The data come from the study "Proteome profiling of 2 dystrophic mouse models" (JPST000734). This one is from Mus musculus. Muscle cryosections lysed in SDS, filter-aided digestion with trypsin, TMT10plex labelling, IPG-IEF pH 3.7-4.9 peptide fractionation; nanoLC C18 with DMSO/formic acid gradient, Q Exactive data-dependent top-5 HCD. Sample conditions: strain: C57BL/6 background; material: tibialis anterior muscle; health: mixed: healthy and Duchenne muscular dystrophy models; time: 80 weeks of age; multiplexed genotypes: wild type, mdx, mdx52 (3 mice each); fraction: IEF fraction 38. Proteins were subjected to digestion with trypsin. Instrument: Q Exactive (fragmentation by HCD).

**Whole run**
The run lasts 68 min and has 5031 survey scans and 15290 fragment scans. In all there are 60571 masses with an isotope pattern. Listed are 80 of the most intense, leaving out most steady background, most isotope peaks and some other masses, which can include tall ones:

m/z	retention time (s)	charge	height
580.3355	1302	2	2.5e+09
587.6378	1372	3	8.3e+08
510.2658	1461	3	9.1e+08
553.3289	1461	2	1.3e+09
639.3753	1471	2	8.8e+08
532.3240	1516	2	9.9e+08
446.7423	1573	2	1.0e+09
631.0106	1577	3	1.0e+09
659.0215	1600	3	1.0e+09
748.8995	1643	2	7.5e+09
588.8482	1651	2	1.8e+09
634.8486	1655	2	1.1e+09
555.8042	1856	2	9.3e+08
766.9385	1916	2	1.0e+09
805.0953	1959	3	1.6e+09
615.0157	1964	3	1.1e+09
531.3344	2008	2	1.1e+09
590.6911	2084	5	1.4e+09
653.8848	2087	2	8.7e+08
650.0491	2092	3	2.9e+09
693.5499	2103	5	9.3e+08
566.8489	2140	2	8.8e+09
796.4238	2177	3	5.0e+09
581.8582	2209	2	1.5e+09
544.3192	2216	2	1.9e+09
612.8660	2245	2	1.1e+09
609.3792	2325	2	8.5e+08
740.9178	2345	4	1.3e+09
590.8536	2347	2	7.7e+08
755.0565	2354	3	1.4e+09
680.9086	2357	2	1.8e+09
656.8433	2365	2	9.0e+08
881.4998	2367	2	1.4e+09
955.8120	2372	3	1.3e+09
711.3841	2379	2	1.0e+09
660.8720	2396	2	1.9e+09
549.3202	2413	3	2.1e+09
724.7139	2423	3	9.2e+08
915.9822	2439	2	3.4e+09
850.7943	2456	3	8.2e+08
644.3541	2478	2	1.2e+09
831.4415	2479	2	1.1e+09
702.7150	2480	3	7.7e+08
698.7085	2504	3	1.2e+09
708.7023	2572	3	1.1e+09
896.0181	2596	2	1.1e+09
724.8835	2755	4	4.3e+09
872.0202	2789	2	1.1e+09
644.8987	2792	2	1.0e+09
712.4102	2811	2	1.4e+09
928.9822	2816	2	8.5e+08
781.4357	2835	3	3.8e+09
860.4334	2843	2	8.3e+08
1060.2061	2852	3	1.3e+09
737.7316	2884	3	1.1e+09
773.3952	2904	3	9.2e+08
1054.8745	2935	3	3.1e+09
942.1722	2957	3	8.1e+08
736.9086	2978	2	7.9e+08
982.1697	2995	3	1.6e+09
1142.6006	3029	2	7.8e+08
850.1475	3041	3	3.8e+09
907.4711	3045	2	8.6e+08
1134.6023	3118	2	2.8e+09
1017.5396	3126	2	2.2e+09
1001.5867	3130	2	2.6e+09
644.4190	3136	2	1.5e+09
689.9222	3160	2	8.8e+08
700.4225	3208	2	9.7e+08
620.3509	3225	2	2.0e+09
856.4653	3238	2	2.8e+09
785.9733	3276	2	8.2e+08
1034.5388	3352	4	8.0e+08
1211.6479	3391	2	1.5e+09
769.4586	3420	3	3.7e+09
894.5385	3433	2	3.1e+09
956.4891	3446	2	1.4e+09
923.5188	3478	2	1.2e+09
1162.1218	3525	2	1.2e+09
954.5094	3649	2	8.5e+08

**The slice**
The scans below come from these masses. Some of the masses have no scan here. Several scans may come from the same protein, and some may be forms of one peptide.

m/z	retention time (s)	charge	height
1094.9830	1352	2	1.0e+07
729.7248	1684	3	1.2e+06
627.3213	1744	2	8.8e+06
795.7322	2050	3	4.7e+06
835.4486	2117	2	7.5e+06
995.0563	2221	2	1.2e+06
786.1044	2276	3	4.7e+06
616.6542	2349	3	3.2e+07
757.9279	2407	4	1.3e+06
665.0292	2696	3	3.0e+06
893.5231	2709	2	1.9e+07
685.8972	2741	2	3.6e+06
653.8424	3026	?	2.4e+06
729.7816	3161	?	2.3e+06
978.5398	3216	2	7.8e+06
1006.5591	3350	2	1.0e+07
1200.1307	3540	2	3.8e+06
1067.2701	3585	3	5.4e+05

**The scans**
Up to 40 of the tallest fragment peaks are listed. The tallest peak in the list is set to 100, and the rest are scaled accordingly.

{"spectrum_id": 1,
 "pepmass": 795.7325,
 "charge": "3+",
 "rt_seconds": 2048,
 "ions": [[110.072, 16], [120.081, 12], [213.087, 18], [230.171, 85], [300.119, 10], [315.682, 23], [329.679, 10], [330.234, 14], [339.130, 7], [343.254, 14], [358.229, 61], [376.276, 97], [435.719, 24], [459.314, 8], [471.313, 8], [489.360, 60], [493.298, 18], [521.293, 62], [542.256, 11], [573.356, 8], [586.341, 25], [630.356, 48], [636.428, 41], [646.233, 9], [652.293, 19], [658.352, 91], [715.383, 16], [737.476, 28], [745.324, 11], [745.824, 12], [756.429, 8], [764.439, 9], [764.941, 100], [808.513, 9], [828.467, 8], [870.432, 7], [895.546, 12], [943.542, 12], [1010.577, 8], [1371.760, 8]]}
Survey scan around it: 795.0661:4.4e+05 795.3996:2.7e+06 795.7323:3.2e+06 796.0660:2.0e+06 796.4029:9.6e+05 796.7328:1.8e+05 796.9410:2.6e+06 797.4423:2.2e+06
Marked peaks:
ion	m/z
y1 +K[+229.1629]	376.276
y2 +I	489.360
y3 +F	636.428
y4 +T	737.476
y5 +A	808.513
y6 +S	895.546
y7 +D	1010.577
b1 +[+229.1629]-Q	358.229
b2 +Y	521.293
b3 +H	658.352
b3++	329.679
b5 +PD	870.432
b5++	435.719
b10++	652.293
b12++ +AD	745.324
b8-H2O++	542.256
a1	330.234
a2	493.298
a3	630.356
internal PD	213.087
internal PDS	300.119
imm(H)	110.072
imm(F)	120.081
cleaved tag	230.171
b12++ isotope	745.824
Proposed peptide: [+229.1629]-QYHPDSGSSDADSATFIK[+229.1629] isolated at M+1
Estimated probability: 99%

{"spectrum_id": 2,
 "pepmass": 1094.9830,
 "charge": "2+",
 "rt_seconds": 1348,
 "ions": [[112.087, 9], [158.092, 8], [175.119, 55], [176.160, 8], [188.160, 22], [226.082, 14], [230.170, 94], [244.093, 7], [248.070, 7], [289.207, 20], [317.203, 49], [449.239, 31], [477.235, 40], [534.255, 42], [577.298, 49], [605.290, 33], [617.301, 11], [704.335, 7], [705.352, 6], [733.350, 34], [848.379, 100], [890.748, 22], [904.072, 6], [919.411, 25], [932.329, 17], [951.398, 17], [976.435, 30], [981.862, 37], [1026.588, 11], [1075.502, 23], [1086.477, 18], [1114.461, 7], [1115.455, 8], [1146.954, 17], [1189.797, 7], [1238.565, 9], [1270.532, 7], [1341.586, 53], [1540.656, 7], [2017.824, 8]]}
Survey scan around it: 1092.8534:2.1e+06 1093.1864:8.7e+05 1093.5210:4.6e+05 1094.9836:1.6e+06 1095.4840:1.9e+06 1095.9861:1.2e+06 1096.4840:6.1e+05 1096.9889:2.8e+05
Marked peaks:
ion	m/z
y1 +R	175.119
y5	617.301
y6 +S	704.335
y8 +SC[+57.0215]	951.398
y9 +Y	1114.461
y12 +AGV	1341.586
b1 +[+229.1629]-S	317.203
b2 +C[+57.0215]	477.235
b3 +G	534.255
b4 +A	605.290
b5 +Q	733.350
b6 +D	848.379
b7 +A	919.411
b8 +G	976.435
b9 +V	1075.502
b10 +Y	1238.565
y1-NH3	158.092
a1	289.207
a2	449.239
a4	577.298
a5	705.352
prec-NH3++	1086.477
internal QD	244.093
internal SC[+57.0215]	248.070
imm(R-NH3)	112.087
cleaved tag	230.170
y9 isotope	1115.455
Proposed peptide: [+229.1629]-SC[+57.0215]GAQDAGVYSC[+57.0215]SAQNER
Estimated probability: 99%

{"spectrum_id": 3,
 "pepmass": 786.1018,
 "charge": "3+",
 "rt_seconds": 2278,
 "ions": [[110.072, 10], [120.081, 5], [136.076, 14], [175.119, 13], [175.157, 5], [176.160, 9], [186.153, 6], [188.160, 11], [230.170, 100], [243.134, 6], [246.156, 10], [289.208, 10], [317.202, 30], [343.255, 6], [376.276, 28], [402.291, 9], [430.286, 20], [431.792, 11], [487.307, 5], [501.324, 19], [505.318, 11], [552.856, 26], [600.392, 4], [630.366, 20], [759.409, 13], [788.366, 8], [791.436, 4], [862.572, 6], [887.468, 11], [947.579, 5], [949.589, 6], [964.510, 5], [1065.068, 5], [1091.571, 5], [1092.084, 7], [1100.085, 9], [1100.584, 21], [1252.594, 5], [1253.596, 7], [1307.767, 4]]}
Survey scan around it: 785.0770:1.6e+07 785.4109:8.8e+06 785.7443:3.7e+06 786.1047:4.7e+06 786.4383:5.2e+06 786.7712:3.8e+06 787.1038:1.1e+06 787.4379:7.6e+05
Marked peaks:
ion	m/z
y1 +K[+229.1629]	376.276
y2 +E	505.318
y3 +K[+229.1629]	862.572
y3++	431.792
y5++ +LE	552.856
b1 +[+229.1629]-S	317.202
b2 +I	430.286
b3 +A	501.324
b4 +E	630.366
b5 +E	759.409
b6 +Q	887.468
b9 +YSD	1252.594
y2-H2O	487.307
a1	289.208
a2	402.291
internal LE	243.134
internal LEK[+229.1629]	600.392
imm(Y)	136.076
cleaved tag	230.170
b9 isotope	1253.596
Proposed peptide: [+229.1629]-SIAEEQYSDLEK[+229.1629]EK[+229.1629]
Estimated probability: 99%

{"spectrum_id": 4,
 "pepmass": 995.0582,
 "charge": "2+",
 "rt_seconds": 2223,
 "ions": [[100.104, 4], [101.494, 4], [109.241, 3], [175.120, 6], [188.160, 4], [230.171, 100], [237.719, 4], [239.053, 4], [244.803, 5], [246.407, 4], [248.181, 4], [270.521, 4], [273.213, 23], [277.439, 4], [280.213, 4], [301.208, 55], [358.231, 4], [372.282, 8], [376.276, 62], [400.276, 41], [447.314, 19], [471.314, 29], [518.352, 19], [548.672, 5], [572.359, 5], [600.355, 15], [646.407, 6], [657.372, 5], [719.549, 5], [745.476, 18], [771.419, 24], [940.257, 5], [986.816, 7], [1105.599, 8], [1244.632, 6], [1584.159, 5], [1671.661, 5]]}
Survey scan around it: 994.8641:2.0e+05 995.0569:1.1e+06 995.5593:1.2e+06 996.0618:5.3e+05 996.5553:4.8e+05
Marked peaks:
ion	m/z
y1 +K[+229.1629]	376.276
y2 +A	447.314
y3 +A	518.352
y4 +Q	646.407
y5 +V	745.476
y9	1105.599
b1 +[+229.1629]-A	301.208
b2 +V	400.276
b3 +A	471.314
b4 +Q[+0.9840]	600.355
b5 +G	657.372
b6 +N	771.419
b11	1244.632
a1	273.213
a2	372.282
a4	572.359
cleaved tag	230.171
Proposed peptide: [+229.1629]-AVAQ[+0.9840]GNLSSADVQAAK[+229.1629]
Estimated probability: 99%

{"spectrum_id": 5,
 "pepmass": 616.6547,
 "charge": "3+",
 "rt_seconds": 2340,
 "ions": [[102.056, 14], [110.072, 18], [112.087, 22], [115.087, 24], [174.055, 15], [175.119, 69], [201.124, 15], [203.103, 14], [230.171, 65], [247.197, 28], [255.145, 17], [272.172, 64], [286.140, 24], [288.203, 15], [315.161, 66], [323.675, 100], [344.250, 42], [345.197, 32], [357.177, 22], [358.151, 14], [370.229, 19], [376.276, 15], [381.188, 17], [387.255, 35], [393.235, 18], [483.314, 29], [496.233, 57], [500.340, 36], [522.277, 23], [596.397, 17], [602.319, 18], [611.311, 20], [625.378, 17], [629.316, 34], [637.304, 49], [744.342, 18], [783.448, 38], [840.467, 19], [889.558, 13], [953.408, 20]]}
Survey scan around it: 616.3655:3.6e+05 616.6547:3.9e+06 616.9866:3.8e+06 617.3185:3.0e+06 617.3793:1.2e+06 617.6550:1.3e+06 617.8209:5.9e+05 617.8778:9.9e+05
Marked peaks:
ion	m/z
y1 +R	175.119
y2 +L	288.203
y5 +SHL	625.378
y7 +GT	783.448
b1 +[+229.1629]-Y	393.235
b2 +E	522.277
b3 +D	637.304
imm(E)	102.056
imm(H)	110.072
imm(R-NH3)	112.087
cleaved tag	230.171
Proposed peptide: [+229.1629]-YEDSNNLGTSHLLR
Estimated probability: 99%

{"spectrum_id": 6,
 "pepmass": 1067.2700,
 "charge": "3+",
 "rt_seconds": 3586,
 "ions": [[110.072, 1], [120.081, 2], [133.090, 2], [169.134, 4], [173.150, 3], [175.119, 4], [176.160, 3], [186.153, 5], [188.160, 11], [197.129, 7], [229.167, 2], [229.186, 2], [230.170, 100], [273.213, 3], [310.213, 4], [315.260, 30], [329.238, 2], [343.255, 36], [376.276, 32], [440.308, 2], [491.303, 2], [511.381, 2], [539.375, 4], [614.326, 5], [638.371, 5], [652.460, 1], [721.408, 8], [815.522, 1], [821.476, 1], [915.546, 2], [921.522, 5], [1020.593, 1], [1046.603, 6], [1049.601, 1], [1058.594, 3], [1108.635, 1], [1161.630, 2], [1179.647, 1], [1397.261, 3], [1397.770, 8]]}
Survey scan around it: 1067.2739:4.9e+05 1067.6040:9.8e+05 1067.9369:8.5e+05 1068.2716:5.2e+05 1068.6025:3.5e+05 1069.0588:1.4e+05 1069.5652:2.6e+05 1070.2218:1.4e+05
Marked peaks:
ion	m/z
y1 +K[+229.1629]	376.276
y2 +D	491.303
y3 +F	638.371
b1 +[+229.1629]-I	343.255
b2 +P	440.308
b3 +V	539.375
b4 +L	652.460
b5 +Y	815.522
b15++	1058.594
y4-CH4SO	721.408
y6-CH4SO	921.522
y7-CH4SO	1020.593
b15-H2O++	1049.601
a1	315.260
a3	511.381
internal PVL	310.213
imm(F)	120.081
cleaved tag	230.170
Proposed peptide: [+229.1629]-IPVLYGEVEK[+229.1629]LEESAVTVM[+15.9949]FDK[+229.1629]
Estimated probability: 90%

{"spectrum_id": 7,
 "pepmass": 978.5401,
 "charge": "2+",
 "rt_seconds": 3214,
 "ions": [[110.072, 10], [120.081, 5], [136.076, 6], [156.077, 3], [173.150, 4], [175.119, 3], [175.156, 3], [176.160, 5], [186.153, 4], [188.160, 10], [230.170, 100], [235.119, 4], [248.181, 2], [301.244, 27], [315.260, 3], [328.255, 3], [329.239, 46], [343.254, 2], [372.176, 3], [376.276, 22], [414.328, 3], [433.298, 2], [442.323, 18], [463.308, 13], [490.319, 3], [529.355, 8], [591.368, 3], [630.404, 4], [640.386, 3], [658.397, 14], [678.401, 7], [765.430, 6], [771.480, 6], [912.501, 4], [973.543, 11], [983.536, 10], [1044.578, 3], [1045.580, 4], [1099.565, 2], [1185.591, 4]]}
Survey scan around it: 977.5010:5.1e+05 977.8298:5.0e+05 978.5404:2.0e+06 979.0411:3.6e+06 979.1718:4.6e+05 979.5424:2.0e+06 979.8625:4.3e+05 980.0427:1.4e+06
Marked peaks:
ion	m/z
y1 +K[+229.1629]	376.276
y2 +S	463.308
y3 +Q	591.368
y4 +S	678.401
y5 +S	765.430
y6 +F	912.501
y7 +A	983.536
y9 +SD	1185.591
b1 +[+229.1629]-V	329.239
b2 +I	442.323
b3 +S	529.355
b4 +E	658.397
b5 +L	771.480
b7 +SD	973.543
b8 +A	1044.578
b4-H2O	640.386
a1	301.244
a2	414.328
a4	630.404
imm(F)	120.081
cleaved tag	230.170
b8 isotope	1045.580
Proposed peptide: [+229.1629]-VISELSDAFSSQSK[+229.1629]
Estimated probability: 99%

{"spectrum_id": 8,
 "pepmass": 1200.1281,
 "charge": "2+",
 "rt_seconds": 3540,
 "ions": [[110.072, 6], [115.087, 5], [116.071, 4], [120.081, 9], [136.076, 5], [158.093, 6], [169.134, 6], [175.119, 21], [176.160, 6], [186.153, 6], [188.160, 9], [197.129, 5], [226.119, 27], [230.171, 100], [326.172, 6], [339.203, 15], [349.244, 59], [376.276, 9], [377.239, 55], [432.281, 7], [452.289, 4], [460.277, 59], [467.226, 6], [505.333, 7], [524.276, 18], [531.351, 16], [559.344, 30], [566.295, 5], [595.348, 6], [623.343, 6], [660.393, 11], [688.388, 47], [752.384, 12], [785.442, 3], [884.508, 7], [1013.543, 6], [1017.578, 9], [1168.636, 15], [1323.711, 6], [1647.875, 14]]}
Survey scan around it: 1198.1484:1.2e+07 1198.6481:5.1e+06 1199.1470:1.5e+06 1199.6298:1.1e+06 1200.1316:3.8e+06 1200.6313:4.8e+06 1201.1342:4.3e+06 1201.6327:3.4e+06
Marked peaks:
ion	m/z
y1 +R	175.119
y3 +YE	467.226
y4 +V	566.295
y8	1017.578
y14	1647.875
b1 +[+229.1629]-F	377.239
b2 +M[+15.9949]	524.276
b3 +V	623.343
b4 +E	752.384
y1-NH3	158.093
b2-CH4SO	460.277
b3-CH4SO	559.344
b4-CH4SO	688.388
b5-CH4SO	785.442
b6-CH4SO	884.508
a1	349.244
a3	595.348
internal VEP	326.172
internal PQL	339.203
internal PQLL	452.289
imm(F)	120.081
imm(Y)	136.076
cleaved tag	230.171
Proposed peptide: [+229.1629]-FM[+15.9949]VEPVEASFPQLLVYER
Estimated probability: 90%

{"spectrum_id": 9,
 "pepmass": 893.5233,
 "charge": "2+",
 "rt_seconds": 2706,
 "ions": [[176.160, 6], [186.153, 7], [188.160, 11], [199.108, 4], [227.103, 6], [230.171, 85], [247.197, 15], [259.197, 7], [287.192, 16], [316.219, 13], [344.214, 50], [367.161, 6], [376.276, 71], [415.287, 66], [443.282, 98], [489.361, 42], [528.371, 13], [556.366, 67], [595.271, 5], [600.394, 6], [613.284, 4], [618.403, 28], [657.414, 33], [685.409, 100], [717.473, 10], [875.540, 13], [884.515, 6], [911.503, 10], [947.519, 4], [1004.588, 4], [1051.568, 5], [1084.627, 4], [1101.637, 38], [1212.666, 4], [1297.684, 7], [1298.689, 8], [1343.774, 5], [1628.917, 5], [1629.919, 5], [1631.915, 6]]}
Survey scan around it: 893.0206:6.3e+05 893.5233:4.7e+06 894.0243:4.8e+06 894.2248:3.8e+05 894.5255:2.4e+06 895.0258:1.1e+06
Marked peaks:
ion	m/z
y1 +K[+229.1629]	376.276
y2 +I	489.361
y3 +E	618.403
y4 +V	717.473
y6 +GT	875.540
y7 +E	1004.588
y8 +P	1101.637
y10 +LE	1343.774
b1 +[+229.1629]-G	287.192
b2 +G	344.214
b3 +V	443.282
b4 +L	556.366
b5 +E	685.409
b7 +PE	911.503
b11	1297.684
y3-H2O	600.394
y9-H2O	1212.666
b9-H2O	1051.568
a1	259.197
a2	316.219
a3	415.287
a4	528.371
a5	657.414
prec-H2O++	884.515
internal EP-CO	199.108
internal EP	227.103
internal PEGTVE	613.284
cleaved tag	230.171
b11 isotope	1298.689
Proposed peptide: [+229.1629]-GGVLEPEGTVEIK[+229.1629]
Estimated probability: 99%

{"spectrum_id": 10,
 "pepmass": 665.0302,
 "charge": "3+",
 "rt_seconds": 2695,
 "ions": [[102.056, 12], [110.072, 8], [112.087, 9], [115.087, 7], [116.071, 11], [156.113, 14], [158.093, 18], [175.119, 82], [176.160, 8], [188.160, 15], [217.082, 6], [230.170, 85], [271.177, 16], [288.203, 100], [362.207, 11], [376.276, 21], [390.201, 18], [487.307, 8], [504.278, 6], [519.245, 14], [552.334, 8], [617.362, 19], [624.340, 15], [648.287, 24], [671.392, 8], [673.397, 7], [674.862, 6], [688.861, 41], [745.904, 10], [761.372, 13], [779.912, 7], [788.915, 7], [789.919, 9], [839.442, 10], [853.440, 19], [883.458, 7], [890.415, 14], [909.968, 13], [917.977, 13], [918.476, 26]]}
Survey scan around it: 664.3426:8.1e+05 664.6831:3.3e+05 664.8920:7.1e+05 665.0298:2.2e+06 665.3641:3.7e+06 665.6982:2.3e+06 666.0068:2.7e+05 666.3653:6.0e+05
Marked peaks:
ion	m/z
y1 +R	175.119
y2 +L	288.203
y4 +SE	504.278
y5 +I	617.362
y7++ +K[+229.1629]E	552.334
y9++ +LE	673.397
b1 +[+229.1629]-C[+57.0215]	390.201
b2 +E	519.245
b3 +E	648.287
b4 +L	761.372
b5 +E	890.415
b6++ +K[+229.1629]	624.340
b7++ +E	688.861
b9++ +IS	788.915
b10++ +E	853.440
y1-NH3	158.093
y2-NH3	271.177
b9-H2O++	779.912
a1	362.207
internal SE	217.082
internal EK[+229.1629]	487.307
imm(E)	102.056
imm(R-NH3)	112.087
cleaved tag	230.170
Proposed peptide: [+229.1629]-C[+57.0215]EELEK[+229.1629]EISELR
Estimated probability: 99%

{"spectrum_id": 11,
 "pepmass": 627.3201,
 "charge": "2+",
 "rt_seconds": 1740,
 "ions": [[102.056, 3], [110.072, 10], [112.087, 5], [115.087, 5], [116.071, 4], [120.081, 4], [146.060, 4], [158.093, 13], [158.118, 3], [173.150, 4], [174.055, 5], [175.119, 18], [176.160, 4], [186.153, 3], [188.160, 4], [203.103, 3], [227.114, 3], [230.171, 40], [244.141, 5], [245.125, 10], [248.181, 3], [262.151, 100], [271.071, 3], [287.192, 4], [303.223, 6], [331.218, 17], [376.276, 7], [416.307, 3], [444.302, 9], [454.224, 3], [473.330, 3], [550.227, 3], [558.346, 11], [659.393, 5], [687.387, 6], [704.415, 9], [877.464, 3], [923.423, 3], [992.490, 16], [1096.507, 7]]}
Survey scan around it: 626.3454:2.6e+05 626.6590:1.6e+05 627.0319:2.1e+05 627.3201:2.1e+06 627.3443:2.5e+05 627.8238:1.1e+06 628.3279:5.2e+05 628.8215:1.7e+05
Marked peaks:
ion	m/z
y1 +R	175.119
y2 +S	262.151
y7	923.423
b1 +[+229.1629]-T	331.218
b2 +L	444.302
b3 +N	558.346
b4 +E	687.387
b5 +W[+3.9949]	877.464
b6 +D	992.490
y1-NH3	158.093
y2-H2O	244.141
y2-NH3	245.125
y4-NH3	550.227
a1	303.223
a2	416.307
a4	659.393
imm(E)	102.056
imm(R-NH3)	112.087
cleaved tag	230.171
Proposed peptide: [+229.1629]-TLNEW[+3.9949]DSR
Estimated probability: 90%

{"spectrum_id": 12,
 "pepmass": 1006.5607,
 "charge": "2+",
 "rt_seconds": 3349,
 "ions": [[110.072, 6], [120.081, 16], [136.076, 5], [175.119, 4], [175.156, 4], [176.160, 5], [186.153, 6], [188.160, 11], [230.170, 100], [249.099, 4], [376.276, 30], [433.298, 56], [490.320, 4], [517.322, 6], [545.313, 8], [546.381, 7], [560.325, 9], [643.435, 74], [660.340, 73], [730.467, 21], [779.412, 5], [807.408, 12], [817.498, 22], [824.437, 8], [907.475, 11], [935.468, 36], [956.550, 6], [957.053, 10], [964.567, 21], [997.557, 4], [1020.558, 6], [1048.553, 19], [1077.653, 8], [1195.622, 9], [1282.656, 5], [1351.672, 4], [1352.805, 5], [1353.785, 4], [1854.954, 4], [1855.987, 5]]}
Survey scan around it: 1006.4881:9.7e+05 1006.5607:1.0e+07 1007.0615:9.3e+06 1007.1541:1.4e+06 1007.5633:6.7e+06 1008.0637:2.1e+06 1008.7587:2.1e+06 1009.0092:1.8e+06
Marked peaks:
ion	m/z
y1 +K[+229.1629]	376.276
y2 +G	433.298
y3 +L	546.381
y4 +P	643.435
y5 +S	730.467
y6 +S	817.498
y7 +F	964.567
y8 +L	1077.653
b2 +[+229.1629]-SK[+100.0160]	545.313
b3 +D	660.340
b4 +F	807.408
b5 +Q	935.468
b6 +L	1048.553
b7 +F	1195.622
b8 +S	1282.656
b9-H2O	1351.672
a2	517.322
a4	779.412
a5	907.475
a6	1020.558
prec-H2O++	997.557
imm(F)	120.081
cleaved tag	230.170
Proposed peptide: [+229.1629]-SK[+100.0160]DFQLFSSPLGK[+229.1629]
Estimated probability: 90%

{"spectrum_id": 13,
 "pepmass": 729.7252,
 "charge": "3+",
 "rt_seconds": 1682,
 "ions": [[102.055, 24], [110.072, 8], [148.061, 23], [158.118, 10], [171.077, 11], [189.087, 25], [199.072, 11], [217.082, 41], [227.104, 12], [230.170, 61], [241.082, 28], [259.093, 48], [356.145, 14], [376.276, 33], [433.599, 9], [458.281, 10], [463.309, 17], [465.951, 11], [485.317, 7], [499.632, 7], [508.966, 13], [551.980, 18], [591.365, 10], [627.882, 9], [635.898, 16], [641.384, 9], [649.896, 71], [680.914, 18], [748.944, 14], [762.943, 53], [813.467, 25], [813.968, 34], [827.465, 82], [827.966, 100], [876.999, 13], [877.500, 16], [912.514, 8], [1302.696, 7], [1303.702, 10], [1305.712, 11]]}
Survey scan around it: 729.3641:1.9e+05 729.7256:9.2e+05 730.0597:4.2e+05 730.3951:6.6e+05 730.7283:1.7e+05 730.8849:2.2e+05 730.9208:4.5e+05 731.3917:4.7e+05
Marked peaks:
ion	m/z
y1 +E	148.061
b4++	485.317
b7++ +VTE	649.896
b9++ +PE	762.943
b10++ +E	827.465
b11++ +V	876.999
b12++ +A	912.514
y2-H2O	259.093
b7-NH3++	641.384
internal EPE	356.145
imm(E)	102.055
cleaved tag	230.170
b10++ isotope	827.966
b11++ isotope	877.500
Proposed peptide: [+229.1629]-K[+229.1629]RPEVTEPEEVASEE
Estimated probability: 99%

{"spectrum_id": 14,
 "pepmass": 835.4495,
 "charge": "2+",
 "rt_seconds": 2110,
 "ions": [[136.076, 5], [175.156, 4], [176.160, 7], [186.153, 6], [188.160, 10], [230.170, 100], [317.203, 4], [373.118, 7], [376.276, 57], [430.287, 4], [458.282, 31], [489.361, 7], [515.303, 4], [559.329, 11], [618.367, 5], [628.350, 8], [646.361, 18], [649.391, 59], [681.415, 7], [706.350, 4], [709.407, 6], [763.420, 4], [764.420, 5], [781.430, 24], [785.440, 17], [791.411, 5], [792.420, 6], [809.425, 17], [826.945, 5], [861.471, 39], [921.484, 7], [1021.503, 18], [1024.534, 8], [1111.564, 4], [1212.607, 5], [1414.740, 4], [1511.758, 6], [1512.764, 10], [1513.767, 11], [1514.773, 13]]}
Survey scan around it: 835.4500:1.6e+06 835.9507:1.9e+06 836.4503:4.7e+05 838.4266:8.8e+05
Marked peaks:
ion	m/z
y1 +K[+229.1629]	376.276
y2 +I	489.361
y3 +C[+57.0215]	649.391
y4 +D	764.420
y5 +P	861.471
y6 +Y	1024.534
y7 +S	1111.564
y8 +T	1212.607
b1 +[+229.1629]-K[+100.0160]	458.282
b2 +T	559.329
b3 +S	646.361
b4 +Y	809.425
b6 +PD	1021.503
b3-H2O	628.350
b4-H2O	791.411
a1	430.287
a3	618.367
a4	781.430
internal PDC[+57.0215]	373.118
imm(Y)	136.076
cleaved tag	230.170
Proposed peptide: [+229.1629]-K[+100.0160]TSYPDC[+57.0215]IK[+229.1629]
Estimated probability: 90%

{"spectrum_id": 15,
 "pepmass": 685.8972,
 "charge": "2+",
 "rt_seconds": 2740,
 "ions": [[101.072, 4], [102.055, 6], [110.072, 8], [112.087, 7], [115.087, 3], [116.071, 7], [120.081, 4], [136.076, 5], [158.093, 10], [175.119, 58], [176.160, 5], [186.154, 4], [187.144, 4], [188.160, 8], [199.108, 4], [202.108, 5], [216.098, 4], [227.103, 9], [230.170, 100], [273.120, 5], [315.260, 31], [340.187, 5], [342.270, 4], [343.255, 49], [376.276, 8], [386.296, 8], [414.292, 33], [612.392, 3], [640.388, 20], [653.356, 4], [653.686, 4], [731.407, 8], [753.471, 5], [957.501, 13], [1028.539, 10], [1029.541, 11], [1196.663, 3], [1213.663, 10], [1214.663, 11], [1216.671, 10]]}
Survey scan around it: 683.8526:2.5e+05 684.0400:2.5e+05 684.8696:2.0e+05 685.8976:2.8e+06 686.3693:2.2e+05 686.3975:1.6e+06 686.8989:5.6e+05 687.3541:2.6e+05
Marked peaks:
ion	m/z
y1 +R	175.119
y6	731.407
y8 +PE	957.501
y9 +A	1028.539
b1 +[+229.1629]-L	343.255
b2 +A	414.292
b4 +PE	640.388
b5 +L	753.471
b9	1196.663
y1-NH3	158.093
y2-NH3	273.120
a1	315.260
a2	386.296
a4	612.392
internal PE-CO	199.108
internal SQ	216.098
internal PE	227.103
internal PEL	340.187
imm(Q)	101.072
imm(E)	102.055
imm(R-NH3)	112.087
cleaved tag	230.170
y9 isotope	1029.541
Proposed peptide: [+229.1629]-LAPELSQLDR
Estimated probability: 99%

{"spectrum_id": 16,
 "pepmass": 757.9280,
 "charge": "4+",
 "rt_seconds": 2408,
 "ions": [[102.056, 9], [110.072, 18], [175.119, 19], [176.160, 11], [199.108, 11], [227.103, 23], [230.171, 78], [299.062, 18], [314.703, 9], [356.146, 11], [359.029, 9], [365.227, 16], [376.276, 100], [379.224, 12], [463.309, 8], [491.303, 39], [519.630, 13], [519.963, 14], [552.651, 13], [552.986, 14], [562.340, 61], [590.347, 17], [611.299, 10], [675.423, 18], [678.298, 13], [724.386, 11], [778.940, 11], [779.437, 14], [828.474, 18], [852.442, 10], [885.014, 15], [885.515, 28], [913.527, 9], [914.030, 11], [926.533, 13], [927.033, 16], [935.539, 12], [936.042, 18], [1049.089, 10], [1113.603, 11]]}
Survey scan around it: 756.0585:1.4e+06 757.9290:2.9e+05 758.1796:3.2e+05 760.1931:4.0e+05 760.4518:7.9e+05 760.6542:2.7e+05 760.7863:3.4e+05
Marked peaks:
ion	m/z
y1 +K[+229.1629]	376.276
y2 +D	491.303
y3 +A	562.340
y4 +L	675.423
b3++ +[+229.1629]-RLE	314.703
b4++ +E	379.224
b9++	778.940
b9+++	519.630
b10++ +V	828.474
b10+++	552.651
b11++ +L	885.014
b11+++	590.347
b12++ +T	935.539
b12-H2O++	926.533
b12-NH3++	927.033
internal TP	199.108
internal EP	227.103
internal EEP	356.146
imm(E)	102.056
cleaved tag	230.171
b9+++ isotope	519.963
b10+++ isotope	552.986
b9++ isotope	779.437
b11++ isotope	885.515
b12++ isotope	936.042
Proposed peptide: [+229.1629]-RLEEPEESK[+229.1629]VLTPEEQLADK[+229.1629] isolated at M+1
Estimated probability: 99%

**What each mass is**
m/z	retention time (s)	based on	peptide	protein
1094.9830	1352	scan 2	[+229.1629]-SC[+57.0215]GAQDAGVYSC[+57.0215]SAQNER	Speg
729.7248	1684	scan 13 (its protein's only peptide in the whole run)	[+229.1629]-K[+229.1629]RPEVTEPEEVASEE	Slc16a3 (rests on one peptide)
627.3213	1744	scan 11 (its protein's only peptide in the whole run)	[+229.1629]-TLNEW[+3.9949]DSR	Eif3d (rests on one peptide)
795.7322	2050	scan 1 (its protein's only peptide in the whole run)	[+229.1629]-QYHPDSGSSDADSATFIK[+229.1629] isolated at M+1	Dnajc28 (rests on one peptide)
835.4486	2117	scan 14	[+229.1629]-K[+100.0160]TSYPDC[+57.0215]IK[+229.1629]	Tf
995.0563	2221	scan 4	[+229.1629]-AVAQ[+0.9840]GNLSSADVQAAK[+229.1629]	Uqcrc2
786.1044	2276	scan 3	[+229.1629]-SIAEEQYSDLEK[+229.1629]EK[+229.1629]	Rock2
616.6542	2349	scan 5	[+229.1629]-YEDSNNLGTSHLLR	Uqcrc2
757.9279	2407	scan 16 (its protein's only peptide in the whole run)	[+229.1629]-RLEEPEESK[+229.1629]VLTPEEQLADK[+229.1629] isolated at M+1	Eif3j1 (or a close relative) (rests on one peptide)
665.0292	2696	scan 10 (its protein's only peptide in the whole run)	[+229.1629]-C[+57.0215]EELEK[+229.1629]EISELR	Hook3 (rests on one peptide)
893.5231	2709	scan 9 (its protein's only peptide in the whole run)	[+229.1629]-GGVLEPEGTVEIK[+229.1629]	Acacb (rests on one peptide)
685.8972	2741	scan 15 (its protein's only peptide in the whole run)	[+229.1629]-LAPELSQLDR	Ascc2 (rests on one peptide)
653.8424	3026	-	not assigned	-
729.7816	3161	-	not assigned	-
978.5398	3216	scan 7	[+229.1629]-VISELSDAFSSQSK[+229.1629]	Sorbs1
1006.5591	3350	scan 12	[+229.1629]-SK[+100.0160]DFQLFSSPLGK[+229.1629]	Tf
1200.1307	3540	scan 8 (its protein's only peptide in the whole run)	[+229.1629]-FM[+15.9949]VEPVEASFPQLLVYER	Mettl22 (rests on one peptide)
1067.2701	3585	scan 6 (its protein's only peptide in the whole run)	[+229.1629]-IPVLYGEVEK[+229.1629]LEESAVTVM[+15.9949]FDK[+229.1629]	Mat2b (rests on one peptide)

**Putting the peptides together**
- Scans 4 and 5: 2 peptides of Cytochrome b-c1 complex subunit 2, mitochondrial (Uqcrc2, Q9DB77). These scans cover residues 71-84 and 360-375 of its 453 residues.
- Scans 12 and 14: 2 peptides of Serotransferrin (Tf, Q921I1). These scans cover residues 61-69 and 298-310 of its 697 residues.